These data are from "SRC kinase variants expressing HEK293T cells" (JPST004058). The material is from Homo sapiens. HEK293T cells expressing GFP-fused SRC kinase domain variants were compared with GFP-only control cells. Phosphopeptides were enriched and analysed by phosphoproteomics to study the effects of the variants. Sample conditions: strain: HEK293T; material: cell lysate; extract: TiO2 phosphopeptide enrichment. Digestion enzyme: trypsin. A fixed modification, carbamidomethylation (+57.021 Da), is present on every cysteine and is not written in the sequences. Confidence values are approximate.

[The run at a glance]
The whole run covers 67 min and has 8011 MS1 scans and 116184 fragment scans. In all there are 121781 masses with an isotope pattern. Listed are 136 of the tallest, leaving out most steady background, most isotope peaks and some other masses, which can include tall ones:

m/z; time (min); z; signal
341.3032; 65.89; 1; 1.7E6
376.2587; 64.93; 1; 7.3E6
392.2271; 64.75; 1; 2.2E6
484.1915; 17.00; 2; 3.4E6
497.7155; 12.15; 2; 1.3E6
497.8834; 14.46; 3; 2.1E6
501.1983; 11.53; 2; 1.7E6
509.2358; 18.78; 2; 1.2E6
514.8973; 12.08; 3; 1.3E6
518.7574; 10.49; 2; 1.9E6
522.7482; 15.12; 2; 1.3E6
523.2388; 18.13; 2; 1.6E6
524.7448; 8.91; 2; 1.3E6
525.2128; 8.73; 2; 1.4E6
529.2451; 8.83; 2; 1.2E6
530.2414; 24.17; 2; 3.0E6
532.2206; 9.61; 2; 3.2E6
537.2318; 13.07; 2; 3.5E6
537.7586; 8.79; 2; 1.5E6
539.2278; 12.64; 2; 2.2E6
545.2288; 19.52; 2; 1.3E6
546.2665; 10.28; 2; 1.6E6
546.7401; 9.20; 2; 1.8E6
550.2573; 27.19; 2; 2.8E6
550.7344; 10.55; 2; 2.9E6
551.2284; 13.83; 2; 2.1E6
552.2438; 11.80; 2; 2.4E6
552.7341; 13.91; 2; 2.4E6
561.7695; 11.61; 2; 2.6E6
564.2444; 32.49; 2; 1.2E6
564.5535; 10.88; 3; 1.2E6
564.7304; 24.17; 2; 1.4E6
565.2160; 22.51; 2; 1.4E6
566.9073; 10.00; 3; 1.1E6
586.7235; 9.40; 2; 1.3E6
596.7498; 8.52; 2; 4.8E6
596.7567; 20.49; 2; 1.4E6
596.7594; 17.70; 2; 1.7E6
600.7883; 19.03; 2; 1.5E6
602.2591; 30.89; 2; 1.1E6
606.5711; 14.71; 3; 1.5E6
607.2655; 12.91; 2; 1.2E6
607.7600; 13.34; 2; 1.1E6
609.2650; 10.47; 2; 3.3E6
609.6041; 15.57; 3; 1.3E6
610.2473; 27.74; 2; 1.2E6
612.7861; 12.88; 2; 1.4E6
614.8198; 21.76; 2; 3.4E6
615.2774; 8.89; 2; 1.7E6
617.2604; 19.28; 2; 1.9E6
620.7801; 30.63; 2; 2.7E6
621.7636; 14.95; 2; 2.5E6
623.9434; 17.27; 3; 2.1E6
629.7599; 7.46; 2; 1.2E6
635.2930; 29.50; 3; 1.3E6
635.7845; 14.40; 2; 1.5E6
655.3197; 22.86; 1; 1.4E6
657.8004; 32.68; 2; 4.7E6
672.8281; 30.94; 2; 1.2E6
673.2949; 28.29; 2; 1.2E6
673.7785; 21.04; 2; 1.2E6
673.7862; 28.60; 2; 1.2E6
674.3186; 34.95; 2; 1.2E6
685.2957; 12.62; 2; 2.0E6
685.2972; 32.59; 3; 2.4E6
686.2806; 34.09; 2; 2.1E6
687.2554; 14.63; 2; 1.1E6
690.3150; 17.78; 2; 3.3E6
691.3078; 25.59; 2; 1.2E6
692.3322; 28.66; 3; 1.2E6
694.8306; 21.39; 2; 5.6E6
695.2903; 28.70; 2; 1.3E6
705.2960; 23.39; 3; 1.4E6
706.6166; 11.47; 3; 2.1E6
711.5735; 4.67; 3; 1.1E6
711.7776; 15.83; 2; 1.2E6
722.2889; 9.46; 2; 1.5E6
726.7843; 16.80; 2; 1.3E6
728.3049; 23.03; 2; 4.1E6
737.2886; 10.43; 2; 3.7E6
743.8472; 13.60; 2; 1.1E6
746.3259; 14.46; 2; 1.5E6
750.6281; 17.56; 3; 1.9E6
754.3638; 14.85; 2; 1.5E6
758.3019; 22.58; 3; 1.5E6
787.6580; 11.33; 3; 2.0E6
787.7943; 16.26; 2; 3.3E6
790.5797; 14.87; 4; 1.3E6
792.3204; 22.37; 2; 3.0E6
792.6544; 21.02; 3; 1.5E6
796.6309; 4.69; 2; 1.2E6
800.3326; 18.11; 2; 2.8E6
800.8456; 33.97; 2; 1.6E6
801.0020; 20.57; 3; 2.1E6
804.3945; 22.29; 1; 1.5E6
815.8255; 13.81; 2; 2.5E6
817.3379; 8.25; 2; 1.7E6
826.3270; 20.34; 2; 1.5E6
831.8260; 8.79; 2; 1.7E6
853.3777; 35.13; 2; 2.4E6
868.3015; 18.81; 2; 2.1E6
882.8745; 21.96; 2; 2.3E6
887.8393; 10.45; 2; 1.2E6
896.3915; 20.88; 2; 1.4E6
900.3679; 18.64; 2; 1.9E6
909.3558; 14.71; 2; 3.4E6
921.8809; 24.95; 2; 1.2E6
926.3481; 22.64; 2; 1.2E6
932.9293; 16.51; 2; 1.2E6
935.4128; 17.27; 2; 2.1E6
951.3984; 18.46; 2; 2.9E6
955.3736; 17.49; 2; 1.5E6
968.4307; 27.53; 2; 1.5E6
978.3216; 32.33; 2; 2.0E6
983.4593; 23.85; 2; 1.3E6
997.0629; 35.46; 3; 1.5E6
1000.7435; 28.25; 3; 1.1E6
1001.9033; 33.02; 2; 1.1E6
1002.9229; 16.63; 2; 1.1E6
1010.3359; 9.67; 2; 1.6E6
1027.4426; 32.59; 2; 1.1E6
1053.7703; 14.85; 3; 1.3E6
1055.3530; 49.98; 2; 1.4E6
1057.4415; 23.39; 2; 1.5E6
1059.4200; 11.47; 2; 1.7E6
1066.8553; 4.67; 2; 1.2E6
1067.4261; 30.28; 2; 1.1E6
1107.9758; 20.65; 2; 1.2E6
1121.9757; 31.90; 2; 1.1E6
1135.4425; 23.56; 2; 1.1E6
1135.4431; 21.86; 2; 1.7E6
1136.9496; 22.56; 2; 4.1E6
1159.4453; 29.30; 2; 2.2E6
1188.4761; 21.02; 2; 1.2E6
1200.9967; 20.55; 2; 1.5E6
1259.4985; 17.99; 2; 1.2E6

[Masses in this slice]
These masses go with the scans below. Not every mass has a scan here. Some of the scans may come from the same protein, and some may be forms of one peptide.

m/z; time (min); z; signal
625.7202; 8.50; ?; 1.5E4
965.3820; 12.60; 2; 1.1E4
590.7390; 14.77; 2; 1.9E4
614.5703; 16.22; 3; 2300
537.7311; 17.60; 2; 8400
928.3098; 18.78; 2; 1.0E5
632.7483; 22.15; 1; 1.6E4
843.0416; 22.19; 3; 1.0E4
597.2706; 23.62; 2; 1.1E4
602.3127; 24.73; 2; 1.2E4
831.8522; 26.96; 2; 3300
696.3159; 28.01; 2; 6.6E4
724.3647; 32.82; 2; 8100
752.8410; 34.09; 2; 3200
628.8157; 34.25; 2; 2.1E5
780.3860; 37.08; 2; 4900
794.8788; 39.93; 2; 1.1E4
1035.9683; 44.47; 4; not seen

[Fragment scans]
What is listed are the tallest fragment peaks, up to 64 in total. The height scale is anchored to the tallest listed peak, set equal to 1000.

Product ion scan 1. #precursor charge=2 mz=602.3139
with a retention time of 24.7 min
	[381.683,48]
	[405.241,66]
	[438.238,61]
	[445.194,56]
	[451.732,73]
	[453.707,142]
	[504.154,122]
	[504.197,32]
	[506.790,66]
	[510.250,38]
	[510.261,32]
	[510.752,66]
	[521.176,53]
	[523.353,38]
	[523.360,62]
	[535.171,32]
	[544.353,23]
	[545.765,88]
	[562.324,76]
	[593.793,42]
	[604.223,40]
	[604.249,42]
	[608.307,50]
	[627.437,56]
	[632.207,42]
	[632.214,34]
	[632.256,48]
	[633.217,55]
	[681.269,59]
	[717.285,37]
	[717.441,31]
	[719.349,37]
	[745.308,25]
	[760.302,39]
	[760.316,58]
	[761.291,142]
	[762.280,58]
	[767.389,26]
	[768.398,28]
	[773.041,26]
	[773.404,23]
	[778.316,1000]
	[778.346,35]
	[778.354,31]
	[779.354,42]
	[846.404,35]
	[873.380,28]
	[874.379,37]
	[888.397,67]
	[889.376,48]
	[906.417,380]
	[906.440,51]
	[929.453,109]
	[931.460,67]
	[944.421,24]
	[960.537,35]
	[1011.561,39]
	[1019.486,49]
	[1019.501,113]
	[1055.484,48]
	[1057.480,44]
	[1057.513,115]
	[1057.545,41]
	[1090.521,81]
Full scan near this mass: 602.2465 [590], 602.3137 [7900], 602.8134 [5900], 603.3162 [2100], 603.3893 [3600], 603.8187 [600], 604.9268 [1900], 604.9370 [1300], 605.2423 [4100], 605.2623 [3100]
Peptide call: LAIKPY[+79.9663]YQK - 65%; alternatively LAIKPYY[+79.9663]QK - 35%
The doubt is over which residue is modified.
Peak assignments under the best match: 438.238: y3, 445.194: y6-NH3++, 453.707: y6++, 504.154: PY[+79.9663]Y internal, 510.250: y7++, 523.360: b5, 545.765: y8++, 593.793: p-NH3++, 632.214: PY[+79.9663]YQ internal, 681.269: y4, 761.291: y5-NH3, 778.316: y5, 889.376: y6-NH3, 906.417: y6, 929.453: b7, 1019.501: y7, 1057.513: b8, 1090.521: y8

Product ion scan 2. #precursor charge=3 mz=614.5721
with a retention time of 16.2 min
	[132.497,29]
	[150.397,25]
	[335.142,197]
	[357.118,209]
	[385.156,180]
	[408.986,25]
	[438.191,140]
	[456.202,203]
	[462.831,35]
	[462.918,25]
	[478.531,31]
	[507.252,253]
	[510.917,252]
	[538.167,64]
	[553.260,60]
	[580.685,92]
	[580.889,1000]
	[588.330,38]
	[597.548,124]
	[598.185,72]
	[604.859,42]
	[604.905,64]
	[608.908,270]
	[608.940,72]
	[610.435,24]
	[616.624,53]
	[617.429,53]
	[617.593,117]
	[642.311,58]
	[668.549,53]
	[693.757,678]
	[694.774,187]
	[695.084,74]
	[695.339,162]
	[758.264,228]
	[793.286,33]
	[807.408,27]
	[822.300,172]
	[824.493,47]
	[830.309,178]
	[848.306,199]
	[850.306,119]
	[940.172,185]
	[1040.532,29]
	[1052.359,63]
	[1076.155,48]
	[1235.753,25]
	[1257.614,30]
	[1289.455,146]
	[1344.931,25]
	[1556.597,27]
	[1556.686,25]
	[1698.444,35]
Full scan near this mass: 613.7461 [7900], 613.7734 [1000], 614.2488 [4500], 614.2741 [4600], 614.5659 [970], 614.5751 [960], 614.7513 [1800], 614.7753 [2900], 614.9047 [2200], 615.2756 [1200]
Peptide call: TPGAEPPTY[+79.9663]ECSHCR - 90%
Peak assignments: 438.191: b5-H2O, 456.202: b5, 553.260: b6, 580.889: y14+++, 693.757: y10++, 758.264: y11++, 822.300: y13++, 830.309: y6-H2O, 848.306: y6, 1289.455: y9

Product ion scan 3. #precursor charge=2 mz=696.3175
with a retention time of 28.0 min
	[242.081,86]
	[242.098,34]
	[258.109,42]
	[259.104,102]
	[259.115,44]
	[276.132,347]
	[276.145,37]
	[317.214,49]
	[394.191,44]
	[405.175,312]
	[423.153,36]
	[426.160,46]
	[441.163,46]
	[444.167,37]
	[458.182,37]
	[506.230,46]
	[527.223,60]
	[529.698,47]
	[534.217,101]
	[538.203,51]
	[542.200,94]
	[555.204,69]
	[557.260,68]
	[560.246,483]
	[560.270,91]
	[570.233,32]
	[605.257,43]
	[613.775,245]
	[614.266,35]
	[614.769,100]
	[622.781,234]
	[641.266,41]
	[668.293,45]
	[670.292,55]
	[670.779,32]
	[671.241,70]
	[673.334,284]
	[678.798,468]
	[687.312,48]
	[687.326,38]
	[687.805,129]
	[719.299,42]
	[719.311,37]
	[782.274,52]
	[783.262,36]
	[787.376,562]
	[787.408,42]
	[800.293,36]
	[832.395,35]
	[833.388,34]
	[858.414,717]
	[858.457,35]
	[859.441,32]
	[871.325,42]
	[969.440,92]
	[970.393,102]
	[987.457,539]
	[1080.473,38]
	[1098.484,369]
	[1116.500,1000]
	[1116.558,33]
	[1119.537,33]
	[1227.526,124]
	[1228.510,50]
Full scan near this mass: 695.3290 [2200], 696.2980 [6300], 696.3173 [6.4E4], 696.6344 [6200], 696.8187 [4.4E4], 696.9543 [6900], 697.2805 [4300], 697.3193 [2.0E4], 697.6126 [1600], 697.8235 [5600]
Peptide call: FQEEANIY[+79.9663]AVK - 99%
Peak assignments: 258.109: QE internal, 259.104: b2-NH3, 276.132: b2, 317.214: y3, 394.191: y6++, 405.175: b3, 527.223: IY[+79.9663]AV internal, 534.217: b4, 542.200: ANIY[+79.9663] internal, 560.246: y4, 605.257: b5, 613.775: y10-H2O++, 614.266: y10-NH3++, 622.781: y10++, 673.334: y5, 687.312: p-H2O++, 687.805: p-NH3++, 719.299: b6, 787.376: y6, 832.395: b7, 858.414: y7, 969.440: y8-H2O, 987.457: y8, 1098.484: y9-H2O, 1116.500: y9, 1227.526: b10-H2O, 1228.510: b10-NH3

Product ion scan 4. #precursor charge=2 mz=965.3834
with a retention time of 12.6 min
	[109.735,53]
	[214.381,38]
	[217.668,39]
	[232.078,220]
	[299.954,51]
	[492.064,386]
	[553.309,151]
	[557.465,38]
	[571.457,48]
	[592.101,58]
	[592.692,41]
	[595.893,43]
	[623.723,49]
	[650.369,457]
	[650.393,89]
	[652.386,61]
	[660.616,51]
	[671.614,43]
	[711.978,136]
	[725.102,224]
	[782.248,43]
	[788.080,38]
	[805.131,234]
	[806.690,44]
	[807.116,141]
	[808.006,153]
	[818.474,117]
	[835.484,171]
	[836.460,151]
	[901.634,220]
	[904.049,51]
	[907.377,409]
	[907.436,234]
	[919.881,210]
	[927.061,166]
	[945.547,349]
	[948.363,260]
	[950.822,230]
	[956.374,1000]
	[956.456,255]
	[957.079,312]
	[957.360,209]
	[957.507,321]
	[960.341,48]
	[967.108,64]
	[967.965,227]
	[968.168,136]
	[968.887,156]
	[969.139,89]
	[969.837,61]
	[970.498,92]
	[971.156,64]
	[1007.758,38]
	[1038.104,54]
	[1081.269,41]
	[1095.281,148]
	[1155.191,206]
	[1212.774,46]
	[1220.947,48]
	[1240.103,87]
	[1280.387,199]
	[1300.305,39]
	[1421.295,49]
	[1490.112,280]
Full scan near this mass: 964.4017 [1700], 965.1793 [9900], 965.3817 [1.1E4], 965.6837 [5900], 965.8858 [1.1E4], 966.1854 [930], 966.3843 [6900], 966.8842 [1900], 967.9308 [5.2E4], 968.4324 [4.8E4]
Peptide call: EQCCY[+79.9663]NCGKPGHLAR - 60%
Peak assignments: 650.369: y6, 818.474: y8-NH3, 835.484: y8, 956.374: p-H2O++, 1095.281: b7, 1280.387: b9

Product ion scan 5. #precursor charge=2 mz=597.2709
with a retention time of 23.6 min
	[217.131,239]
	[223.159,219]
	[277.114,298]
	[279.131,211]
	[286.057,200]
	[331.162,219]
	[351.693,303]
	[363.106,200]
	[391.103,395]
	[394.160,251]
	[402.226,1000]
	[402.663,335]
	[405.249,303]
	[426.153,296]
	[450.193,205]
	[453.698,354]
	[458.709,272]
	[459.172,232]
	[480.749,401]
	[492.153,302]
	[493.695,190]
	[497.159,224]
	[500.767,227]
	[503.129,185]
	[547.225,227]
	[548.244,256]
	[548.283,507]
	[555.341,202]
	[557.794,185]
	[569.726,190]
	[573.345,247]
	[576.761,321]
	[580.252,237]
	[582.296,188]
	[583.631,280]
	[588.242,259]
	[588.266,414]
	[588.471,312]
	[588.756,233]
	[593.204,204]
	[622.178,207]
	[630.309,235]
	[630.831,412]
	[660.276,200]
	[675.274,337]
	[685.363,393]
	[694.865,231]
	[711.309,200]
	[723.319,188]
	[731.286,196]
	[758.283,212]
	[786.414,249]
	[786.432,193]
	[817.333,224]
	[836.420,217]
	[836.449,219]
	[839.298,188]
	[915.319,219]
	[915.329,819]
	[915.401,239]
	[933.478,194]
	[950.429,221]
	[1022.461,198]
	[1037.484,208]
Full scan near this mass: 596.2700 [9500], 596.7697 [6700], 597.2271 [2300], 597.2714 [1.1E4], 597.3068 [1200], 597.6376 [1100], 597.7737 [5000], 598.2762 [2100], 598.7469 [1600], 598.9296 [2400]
Peptide call: Y[+79.9663]FTEELRR - 90%
Peak assignments: 351.693: y5++, 363.106: a2, 391.103: b2, 402.226: y6++, 492.153: b3, 548.283: p-H3PO4++, 555.341: y4-H2O, 573.345: y4, 588.266: p-H2O++, 588.756: p-NH3++, 685.363: y5-NH3, 786.414: y6-NH3, 933.478: y7-NH3

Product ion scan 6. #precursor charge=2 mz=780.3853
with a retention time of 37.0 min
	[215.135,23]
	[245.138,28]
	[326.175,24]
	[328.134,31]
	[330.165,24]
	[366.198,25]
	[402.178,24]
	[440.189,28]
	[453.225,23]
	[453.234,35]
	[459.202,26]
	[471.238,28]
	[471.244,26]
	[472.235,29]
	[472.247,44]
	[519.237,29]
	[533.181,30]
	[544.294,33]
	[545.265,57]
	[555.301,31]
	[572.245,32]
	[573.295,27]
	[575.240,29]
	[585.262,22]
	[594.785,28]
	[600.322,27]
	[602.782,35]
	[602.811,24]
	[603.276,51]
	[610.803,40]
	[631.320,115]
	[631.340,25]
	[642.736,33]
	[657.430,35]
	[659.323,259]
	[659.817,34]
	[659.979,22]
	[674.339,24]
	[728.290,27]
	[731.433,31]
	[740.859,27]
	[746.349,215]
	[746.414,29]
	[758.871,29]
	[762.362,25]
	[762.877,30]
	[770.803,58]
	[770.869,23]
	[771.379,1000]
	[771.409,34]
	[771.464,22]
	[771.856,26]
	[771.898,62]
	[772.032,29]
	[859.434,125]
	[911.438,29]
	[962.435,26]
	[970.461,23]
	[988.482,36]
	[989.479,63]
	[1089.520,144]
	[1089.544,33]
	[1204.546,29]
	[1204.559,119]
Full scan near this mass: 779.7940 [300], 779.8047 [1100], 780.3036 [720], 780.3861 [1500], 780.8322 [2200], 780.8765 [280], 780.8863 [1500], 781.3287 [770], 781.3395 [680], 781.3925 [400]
Peptide call: ELLDTELDLY[+79.9663]KK - 99%
Peak assignments: 215.135: a2, 330.165: LDT internal, 453.234: b4-H2O, 471.244: b4, 545.265: y8++, 602.782: y9++, 631.320: y4, 659.323: y10++, 746.349: y5, 771.379: p-H2O++, 859.434: y6, 911.438: b8-H2O, 970.461: y7-H2O, 988.482: y7, 1089.520: y8, 1204.546: y9

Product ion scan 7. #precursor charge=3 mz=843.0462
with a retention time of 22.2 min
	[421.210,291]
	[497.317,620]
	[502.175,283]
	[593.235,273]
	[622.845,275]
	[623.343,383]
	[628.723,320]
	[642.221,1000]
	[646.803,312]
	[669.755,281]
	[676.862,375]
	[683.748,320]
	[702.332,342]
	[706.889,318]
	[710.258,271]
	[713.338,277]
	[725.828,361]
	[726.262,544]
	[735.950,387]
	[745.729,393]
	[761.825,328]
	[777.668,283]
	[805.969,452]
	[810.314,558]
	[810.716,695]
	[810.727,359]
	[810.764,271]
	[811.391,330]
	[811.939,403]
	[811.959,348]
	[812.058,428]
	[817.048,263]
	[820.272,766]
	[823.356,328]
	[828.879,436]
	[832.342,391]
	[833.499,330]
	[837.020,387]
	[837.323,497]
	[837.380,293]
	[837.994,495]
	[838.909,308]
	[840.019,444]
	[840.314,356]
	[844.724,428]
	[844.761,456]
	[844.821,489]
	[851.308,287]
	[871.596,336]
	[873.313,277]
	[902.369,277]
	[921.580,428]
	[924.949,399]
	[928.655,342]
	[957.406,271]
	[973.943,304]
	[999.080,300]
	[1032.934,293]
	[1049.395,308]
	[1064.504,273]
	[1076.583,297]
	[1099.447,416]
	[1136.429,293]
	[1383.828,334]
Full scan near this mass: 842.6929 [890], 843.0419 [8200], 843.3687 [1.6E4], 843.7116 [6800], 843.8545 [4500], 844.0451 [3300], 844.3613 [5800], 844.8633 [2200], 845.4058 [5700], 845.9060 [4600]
Peptide call: none found

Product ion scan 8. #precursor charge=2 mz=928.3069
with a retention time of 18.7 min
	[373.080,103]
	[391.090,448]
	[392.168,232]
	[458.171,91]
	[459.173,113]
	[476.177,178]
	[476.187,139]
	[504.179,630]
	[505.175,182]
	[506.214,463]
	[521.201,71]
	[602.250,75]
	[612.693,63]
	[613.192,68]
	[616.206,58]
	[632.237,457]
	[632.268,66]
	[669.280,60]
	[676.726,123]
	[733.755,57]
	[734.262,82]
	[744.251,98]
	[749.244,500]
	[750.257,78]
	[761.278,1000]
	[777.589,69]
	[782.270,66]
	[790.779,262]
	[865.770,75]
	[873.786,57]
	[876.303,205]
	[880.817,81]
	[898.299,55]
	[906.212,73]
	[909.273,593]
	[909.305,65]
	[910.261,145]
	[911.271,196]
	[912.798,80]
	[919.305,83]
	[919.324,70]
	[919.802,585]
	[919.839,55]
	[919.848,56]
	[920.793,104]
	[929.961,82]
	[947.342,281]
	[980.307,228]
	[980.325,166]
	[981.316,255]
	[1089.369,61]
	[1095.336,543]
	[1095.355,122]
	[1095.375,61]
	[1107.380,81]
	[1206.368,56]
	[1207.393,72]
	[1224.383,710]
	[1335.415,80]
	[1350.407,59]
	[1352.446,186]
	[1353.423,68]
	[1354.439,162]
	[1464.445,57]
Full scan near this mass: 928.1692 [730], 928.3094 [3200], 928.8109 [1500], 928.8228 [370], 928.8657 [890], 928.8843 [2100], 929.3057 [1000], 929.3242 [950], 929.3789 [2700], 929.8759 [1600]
Peptide call: DCDLQEDACY[+79.9663]NCGR - 99%
Peak assignments: 373.080: b3-H2O, 391.090: b3, 392.168: y3, 504.179: b4, 506.214: y4, 612.693: y9++, 613.192: y9++ iso1, 632.237: b5, 676.726: y10++, 744.251: b6-NH3, 749.244: y5, 761.278: b6, 782.270: y12-NH3++, 790.779: y12++, 876.303: b7, 909.273: y6, 919.305: p-H2O++, 919.802: p-NH3++, 947.342: b8, 980.307: y7, 981.316: y7 iso1, 1089.369: b9-H2O, 1095.336: y8, 1107.380: b9, 1206.368: y9-H2O, 1224.383: y9, 1335.415: y10-NH3, 1350.407: b10, 1352.446: y10, 1464.445: b11

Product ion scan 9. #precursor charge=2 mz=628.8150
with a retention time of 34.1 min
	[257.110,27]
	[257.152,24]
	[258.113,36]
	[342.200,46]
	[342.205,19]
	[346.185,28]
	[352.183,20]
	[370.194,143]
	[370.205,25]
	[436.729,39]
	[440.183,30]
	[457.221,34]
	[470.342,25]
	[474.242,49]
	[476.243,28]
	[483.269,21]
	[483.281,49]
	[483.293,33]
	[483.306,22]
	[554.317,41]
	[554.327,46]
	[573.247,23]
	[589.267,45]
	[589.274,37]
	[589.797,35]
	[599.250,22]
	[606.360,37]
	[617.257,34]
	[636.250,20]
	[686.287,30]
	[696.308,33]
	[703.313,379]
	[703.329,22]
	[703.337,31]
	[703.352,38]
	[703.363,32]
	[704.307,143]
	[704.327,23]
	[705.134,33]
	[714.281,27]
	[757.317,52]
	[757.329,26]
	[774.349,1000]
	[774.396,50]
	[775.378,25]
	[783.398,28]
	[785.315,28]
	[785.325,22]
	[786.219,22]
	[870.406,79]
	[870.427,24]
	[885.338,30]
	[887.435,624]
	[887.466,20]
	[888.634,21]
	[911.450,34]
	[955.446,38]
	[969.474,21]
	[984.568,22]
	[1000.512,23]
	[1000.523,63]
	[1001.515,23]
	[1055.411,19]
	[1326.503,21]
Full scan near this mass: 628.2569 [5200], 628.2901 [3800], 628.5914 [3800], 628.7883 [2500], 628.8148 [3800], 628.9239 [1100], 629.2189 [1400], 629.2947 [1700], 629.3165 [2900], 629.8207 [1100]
Peptide call: not identified

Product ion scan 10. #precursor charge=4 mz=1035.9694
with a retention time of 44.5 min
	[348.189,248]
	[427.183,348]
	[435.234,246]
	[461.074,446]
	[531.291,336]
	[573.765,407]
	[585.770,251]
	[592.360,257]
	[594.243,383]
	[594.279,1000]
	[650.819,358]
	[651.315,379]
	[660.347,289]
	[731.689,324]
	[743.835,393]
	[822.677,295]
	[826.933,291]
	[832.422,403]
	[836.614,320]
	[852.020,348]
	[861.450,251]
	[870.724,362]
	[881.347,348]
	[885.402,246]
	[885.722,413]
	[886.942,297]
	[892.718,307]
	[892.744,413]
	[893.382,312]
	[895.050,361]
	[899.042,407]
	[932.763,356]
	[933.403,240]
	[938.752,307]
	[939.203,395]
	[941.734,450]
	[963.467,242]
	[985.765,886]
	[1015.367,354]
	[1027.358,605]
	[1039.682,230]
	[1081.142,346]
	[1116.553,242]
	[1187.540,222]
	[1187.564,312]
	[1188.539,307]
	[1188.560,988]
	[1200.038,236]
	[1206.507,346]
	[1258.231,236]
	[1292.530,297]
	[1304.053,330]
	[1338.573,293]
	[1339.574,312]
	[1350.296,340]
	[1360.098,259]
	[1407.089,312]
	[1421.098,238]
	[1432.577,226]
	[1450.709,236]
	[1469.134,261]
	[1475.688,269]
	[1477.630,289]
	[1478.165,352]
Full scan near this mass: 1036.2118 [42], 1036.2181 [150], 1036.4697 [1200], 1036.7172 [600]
Peptide call: AAPPPPALT[+79.9663]PDSQTVDSSCKT[+79.9663]PEVSFLPEEATEEAGVR - 10%; alternatively AAPPPPALT[+79.9663]PDS[+79.9663]QTVDSSCKTPEVSFLPEEATEEAGVR - 10%; alternatively AAPPPPALT[+79.9663]PDSQTVDS[+79.9663]SCKTPEVSFLPEEATEEAGVR - 5%; alternatively AAPPPPALT[+79.9663]PDSQTVDSS[+79.9663]CKTPEVSFLPEEATEEAGVR - 5%
The doubt is over which residue is modified.
Peak assignments under the best match: 531.291: b6, 585.770: y11-NH3++, 594.279: y11++, 650.819: y12++, 651.315: y12++ iso1, 832.422: y8, 1187.564: y11, 1200.038: y21-NH3++, 1304.053: b24++, 1338.573: b25-H2O++, 1421.098: b26++, 1469.134: b27-NH3++, 1477.630: b27++

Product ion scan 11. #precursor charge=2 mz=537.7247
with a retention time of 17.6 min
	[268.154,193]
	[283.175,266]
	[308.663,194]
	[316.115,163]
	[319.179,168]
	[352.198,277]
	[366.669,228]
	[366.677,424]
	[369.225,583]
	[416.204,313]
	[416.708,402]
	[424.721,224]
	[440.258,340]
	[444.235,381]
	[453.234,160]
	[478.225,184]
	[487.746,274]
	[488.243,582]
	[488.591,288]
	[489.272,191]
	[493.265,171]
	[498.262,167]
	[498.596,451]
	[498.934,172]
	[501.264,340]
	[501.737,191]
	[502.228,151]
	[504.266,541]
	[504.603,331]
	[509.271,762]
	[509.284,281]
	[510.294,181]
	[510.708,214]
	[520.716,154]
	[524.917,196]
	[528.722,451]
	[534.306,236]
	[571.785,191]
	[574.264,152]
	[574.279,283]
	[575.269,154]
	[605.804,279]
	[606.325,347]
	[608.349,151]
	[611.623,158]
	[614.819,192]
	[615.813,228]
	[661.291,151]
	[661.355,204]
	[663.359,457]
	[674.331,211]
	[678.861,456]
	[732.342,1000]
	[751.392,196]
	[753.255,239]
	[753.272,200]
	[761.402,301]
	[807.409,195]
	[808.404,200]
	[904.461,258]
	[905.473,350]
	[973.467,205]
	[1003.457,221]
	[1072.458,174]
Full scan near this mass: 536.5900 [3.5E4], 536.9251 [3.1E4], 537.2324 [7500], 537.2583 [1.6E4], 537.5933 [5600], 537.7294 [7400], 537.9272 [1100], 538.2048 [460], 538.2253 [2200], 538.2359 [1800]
Peptide call: Y[+79.9663]VGTHDFR - 98%
Peak assignments: 366.677: y6++, 416.204: y7++, 528.722: p-H2O++, 574.279: y4, 732.342: y6, 753.255: b6

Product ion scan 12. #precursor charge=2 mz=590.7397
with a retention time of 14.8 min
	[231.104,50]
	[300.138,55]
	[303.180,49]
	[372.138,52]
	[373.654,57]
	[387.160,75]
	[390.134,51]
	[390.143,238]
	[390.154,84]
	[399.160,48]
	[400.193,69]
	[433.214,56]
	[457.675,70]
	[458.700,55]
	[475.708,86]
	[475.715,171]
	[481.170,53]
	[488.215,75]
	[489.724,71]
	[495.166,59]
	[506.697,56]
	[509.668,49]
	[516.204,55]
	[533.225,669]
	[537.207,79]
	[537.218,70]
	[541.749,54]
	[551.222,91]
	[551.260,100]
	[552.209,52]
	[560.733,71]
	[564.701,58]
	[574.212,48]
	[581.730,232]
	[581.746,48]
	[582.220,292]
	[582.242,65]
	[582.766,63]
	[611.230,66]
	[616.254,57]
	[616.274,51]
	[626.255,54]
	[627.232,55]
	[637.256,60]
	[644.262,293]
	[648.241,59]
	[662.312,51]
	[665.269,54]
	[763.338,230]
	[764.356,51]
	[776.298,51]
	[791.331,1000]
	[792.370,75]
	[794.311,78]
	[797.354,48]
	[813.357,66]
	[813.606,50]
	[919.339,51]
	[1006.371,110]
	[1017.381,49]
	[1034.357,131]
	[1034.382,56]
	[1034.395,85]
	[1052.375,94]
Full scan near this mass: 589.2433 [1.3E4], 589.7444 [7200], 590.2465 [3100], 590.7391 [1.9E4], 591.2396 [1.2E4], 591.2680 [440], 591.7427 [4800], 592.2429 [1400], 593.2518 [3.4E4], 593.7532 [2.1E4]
Peptide call: DDREQFY[+79.9663]K - 99%
Peak assignments: 387.160: b3, 390.143: y2, 475.708: y6++, 516.204: b4, 533.225: y7++, 537.207: y3, 541.749: p-H3PO4++, 581.730: p-H2O++, 582.220: p-NH3++, 626.255: b5-H2O, 627.232: b5-NH3, 644.262: b5, 648.241: y4-NH3, 665.269: y4, 763.338: a6, 776.298: y5-H2O, 791.331: b6, 794.311: y5, 1006.371: a7, 1034.357: b7

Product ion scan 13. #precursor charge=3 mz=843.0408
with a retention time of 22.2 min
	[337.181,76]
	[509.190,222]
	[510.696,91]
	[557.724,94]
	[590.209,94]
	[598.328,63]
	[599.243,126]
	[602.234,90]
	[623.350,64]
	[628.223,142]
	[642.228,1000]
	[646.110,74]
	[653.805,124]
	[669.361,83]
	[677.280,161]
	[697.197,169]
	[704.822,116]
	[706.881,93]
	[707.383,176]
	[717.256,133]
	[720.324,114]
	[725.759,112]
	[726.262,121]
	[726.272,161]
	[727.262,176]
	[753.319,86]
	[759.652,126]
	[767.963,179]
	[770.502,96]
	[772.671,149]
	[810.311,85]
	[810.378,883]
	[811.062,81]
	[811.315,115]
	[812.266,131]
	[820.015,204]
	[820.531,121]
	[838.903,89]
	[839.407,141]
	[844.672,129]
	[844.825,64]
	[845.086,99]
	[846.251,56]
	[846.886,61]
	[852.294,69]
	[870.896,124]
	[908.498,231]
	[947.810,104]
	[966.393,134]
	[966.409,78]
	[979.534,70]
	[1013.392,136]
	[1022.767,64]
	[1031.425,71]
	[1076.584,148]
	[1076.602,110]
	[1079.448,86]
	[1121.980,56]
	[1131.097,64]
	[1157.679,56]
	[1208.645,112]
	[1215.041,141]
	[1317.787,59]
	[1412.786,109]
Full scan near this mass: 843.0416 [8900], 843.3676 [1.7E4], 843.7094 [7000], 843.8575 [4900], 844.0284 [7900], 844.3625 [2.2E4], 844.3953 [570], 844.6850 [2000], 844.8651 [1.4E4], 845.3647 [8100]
Peptide call: Y[+79.9663]RQRS[+79.9663]PS[+79.9663]PAPAPAPAAAAGPPTR - 80%
Peak assignments: 509.190: b7-H3PO4++, 557.724: b8-H3PO4++, 598.328: y6, 642.228: b9++, 669.361: y7, 677.280: b11-H3PO4++, 706.881: y16++, 717.256: b11-H2O++, 726.262: b11++, 753.319: b5-H3PO4, 810.311: b13++, 810.378: p-H3PO4+++, 838.903: y18++, 839.407: y18++ iso1, 908.498: y10, 979.534: y11, 1076.584: y12, 1412.786: y16

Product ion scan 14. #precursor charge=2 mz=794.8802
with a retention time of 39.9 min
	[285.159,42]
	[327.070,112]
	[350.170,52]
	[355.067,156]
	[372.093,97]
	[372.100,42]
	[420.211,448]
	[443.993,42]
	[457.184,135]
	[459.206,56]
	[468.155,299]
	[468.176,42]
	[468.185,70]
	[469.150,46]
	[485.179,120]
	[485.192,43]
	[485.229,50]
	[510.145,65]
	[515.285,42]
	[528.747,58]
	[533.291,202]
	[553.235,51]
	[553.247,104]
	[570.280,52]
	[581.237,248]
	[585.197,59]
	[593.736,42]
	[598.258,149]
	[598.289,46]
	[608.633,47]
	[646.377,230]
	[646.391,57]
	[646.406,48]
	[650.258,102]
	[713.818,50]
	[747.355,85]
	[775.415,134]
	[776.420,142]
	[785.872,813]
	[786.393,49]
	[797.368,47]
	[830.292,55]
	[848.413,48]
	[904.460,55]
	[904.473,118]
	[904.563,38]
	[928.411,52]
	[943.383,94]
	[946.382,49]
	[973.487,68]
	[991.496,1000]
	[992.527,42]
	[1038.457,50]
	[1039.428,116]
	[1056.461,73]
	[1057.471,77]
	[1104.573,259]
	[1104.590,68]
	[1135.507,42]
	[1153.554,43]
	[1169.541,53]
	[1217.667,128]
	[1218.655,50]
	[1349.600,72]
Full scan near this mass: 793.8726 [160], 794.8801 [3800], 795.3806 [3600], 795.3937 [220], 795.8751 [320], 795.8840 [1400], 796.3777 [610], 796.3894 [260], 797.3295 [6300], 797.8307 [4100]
Peptide call: QY[+79.9663]IISEELISEGK - 99%
Peak assignments: 355.067: b2-NH3, 372.093: b2, 420.211: y4, 457.184: a3, 459.206: ISEE internal, 468.155: b3-NH3, 485.179: b3, 515.285: y5-H2O, 533.291: y5, 581.237: b4-NH3, 598.258: b4, 646.377: y6, 775.415: y7, 785.872: p-H2O++, 904.460: y8, 943.383: b7, 973.487: y9-H2O, 991.496: y9, 1038.457: b8-H2O, 1039.428: b8-NH3, 1056.461: b8, 1057.471: b8 iso1, 1104.573: y10, 1169.541: b9, 1217.667: y11

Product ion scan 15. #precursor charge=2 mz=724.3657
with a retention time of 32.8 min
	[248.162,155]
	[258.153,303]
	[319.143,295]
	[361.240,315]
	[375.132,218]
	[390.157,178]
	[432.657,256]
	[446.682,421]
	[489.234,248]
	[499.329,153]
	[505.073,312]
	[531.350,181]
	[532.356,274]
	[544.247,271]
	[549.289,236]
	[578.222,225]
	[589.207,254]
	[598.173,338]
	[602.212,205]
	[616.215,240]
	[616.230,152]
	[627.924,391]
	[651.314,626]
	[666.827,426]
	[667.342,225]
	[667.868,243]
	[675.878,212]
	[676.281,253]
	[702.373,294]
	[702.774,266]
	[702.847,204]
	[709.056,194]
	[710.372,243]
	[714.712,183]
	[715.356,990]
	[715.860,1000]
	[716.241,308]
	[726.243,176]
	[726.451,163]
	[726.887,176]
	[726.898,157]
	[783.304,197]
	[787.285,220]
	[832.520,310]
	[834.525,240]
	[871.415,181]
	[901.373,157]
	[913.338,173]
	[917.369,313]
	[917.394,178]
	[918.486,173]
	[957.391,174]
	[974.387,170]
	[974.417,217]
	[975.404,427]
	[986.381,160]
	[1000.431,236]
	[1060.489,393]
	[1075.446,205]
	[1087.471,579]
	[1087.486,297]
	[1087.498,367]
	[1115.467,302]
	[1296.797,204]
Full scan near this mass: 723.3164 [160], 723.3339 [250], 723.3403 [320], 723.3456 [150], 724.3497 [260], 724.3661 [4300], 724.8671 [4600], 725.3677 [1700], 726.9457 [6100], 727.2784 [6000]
Peptide call: TRY[+79.9663]DTSLGLLTK - 98%
Peak assignments: 248.162: y2, 258.153: b2, 361.240: y3, 531.350: y5, 544.247: b9++, 616.215: b4, 651.314: b11++, 715.356: p-H2O++, 715.860: p-NH3++, 832.520: y8, 917.369: b7, 974.387: b8, 1087.486: b9

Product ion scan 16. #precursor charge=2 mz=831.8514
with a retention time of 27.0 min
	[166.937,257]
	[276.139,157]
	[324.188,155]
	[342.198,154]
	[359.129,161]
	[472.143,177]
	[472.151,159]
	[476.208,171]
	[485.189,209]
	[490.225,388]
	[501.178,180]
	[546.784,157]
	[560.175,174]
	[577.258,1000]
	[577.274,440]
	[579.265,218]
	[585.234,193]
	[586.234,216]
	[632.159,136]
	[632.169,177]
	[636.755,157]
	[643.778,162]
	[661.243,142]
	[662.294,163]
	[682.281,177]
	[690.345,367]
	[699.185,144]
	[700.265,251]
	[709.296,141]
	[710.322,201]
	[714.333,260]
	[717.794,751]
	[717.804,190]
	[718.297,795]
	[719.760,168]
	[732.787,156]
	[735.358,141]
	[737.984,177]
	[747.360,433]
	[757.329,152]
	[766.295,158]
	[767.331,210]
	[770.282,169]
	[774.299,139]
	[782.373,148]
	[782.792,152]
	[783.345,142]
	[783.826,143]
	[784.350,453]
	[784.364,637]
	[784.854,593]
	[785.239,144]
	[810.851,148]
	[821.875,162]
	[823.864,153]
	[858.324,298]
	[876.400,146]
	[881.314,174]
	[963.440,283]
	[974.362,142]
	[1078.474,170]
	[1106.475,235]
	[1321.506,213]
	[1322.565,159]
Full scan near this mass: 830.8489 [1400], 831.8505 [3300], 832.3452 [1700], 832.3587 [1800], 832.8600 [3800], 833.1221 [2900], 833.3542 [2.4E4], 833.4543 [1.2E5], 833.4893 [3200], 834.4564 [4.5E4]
Peptide call: EVLY[+79.9663]DSEGLSGEER - 99%
Peak assignments: 324.188: b3-H2O, 342.198: b3, 472.151: LY[+79.9663]D internal, 490.225: y4, 577.258: y5, 585.234: b4, 661.243: y11++, 690.345: y6, 700.265: b5, 717.794: y12++, 718.297: y12++ iso1, 747.360: y7, 767.331: y13++, 876.400: y8, 963.440: y9, 1078.474: y10, 1321.506: y11

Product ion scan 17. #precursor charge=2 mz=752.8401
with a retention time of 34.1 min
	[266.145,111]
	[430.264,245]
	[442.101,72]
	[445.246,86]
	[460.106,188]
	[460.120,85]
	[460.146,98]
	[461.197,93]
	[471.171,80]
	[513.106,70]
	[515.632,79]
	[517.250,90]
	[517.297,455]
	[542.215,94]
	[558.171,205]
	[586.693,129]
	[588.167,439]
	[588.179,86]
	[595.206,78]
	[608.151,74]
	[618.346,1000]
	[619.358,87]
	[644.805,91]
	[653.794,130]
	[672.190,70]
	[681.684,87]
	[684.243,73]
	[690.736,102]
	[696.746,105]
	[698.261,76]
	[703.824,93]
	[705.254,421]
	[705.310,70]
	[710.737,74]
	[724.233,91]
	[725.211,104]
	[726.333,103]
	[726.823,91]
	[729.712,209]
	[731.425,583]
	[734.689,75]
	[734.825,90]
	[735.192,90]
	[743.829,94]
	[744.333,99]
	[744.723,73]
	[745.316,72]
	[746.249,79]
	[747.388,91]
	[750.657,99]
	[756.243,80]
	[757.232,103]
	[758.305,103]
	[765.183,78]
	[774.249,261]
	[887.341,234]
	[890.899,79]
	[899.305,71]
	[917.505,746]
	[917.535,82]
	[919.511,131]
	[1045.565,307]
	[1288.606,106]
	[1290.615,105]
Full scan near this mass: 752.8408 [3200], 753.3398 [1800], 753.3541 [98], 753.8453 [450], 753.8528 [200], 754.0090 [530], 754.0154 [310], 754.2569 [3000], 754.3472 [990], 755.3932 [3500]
Peptide call: SEY[+79.9663]QWITSPSVK - 99%
Peak assignments: 430.264: y4, 442.101: b3-H2O, 460.106: b3, 517.297: y5, 558.171: Y[+79.9663]QW internal, 588.167: b4, 618.346: y6, 644.805: y10++, 731.425: y7, 743.829: p-H2O++, 744.333: p-NH3++, 746.249: a5, 756.243: b5-H2O, 757.232: b5-NH3, 774.249: b5, 887.341: b6, 917.505: y8, 1045.565: y9, 1288.606: y10

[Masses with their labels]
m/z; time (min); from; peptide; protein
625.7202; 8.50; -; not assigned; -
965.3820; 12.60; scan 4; EQCCY[+79.9663]NCGKPGHLAR (uncertain); CNBP, if the peptide is right
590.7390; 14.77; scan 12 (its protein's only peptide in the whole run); DDREQFY[+79.9663]K; UBE2G2 (rests on one peptide)
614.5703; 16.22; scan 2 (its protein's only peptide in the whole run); TPGAEPPTY[+79.9663]ECSHCR; ZBTB45 (rests on one peptide)
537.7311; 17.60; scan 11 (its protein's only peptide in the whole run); Y[+79.9663]VGTHDFR; PUS3 (rests on one peptide)
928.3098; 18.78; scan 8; DCDLQEDACY[+79.9663]NCGR; CNBP
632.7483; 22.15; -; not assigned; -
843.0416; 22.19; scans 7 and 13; Y[+79.9663]RQRS[+79.9663]PS[+79.9663]PAPAPAPAAAAGPPTR (uncertain); SCAF1, if the peptide is right
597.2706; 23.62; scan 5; Y[+79.9663]FTEELRR; CDCA7L
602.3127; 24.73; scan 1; LAIKPY[+79.9663]YQK (site uncertain); SCAF1
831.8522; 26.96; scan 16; EVLY[+79.9663]DSEGLSGEER; SCAF1
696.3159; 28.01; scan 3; FQEEANIY[+79.9663]AVK; PBX2
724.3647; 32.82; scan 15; TRY[+79.9663]DTSLGLLTK; E2F3 (or a close relative)
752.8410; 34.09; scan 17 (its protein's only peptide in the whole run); SEY[+79.9663]QWITSPSVK; CEP78 (rests on one peptide)
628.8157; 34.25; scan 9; not assigned; -
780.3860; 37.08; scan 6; ELLDTELDLY[+79.9663]KK; RBM26
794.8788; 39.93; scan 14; QY[+79.9663]IISEELISEGK; NUDT5
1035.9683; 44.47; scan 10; AAPPPPALT[+79.9663]PDSQTVDSSCKT[+79.9663]PEVSFLPEEATEEAGVR (only a guess); SCAF1, if the peptide is right

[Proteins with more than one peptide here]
- Scans 1 and 16: 2 peptides of Splicing factor, arginine/serine-rich 19 (SCAF1, Q9H7N4). These scans cover residues 729-742 and 1223-1231 of its 1312 residues. Scans 10 and 13 may belong here too.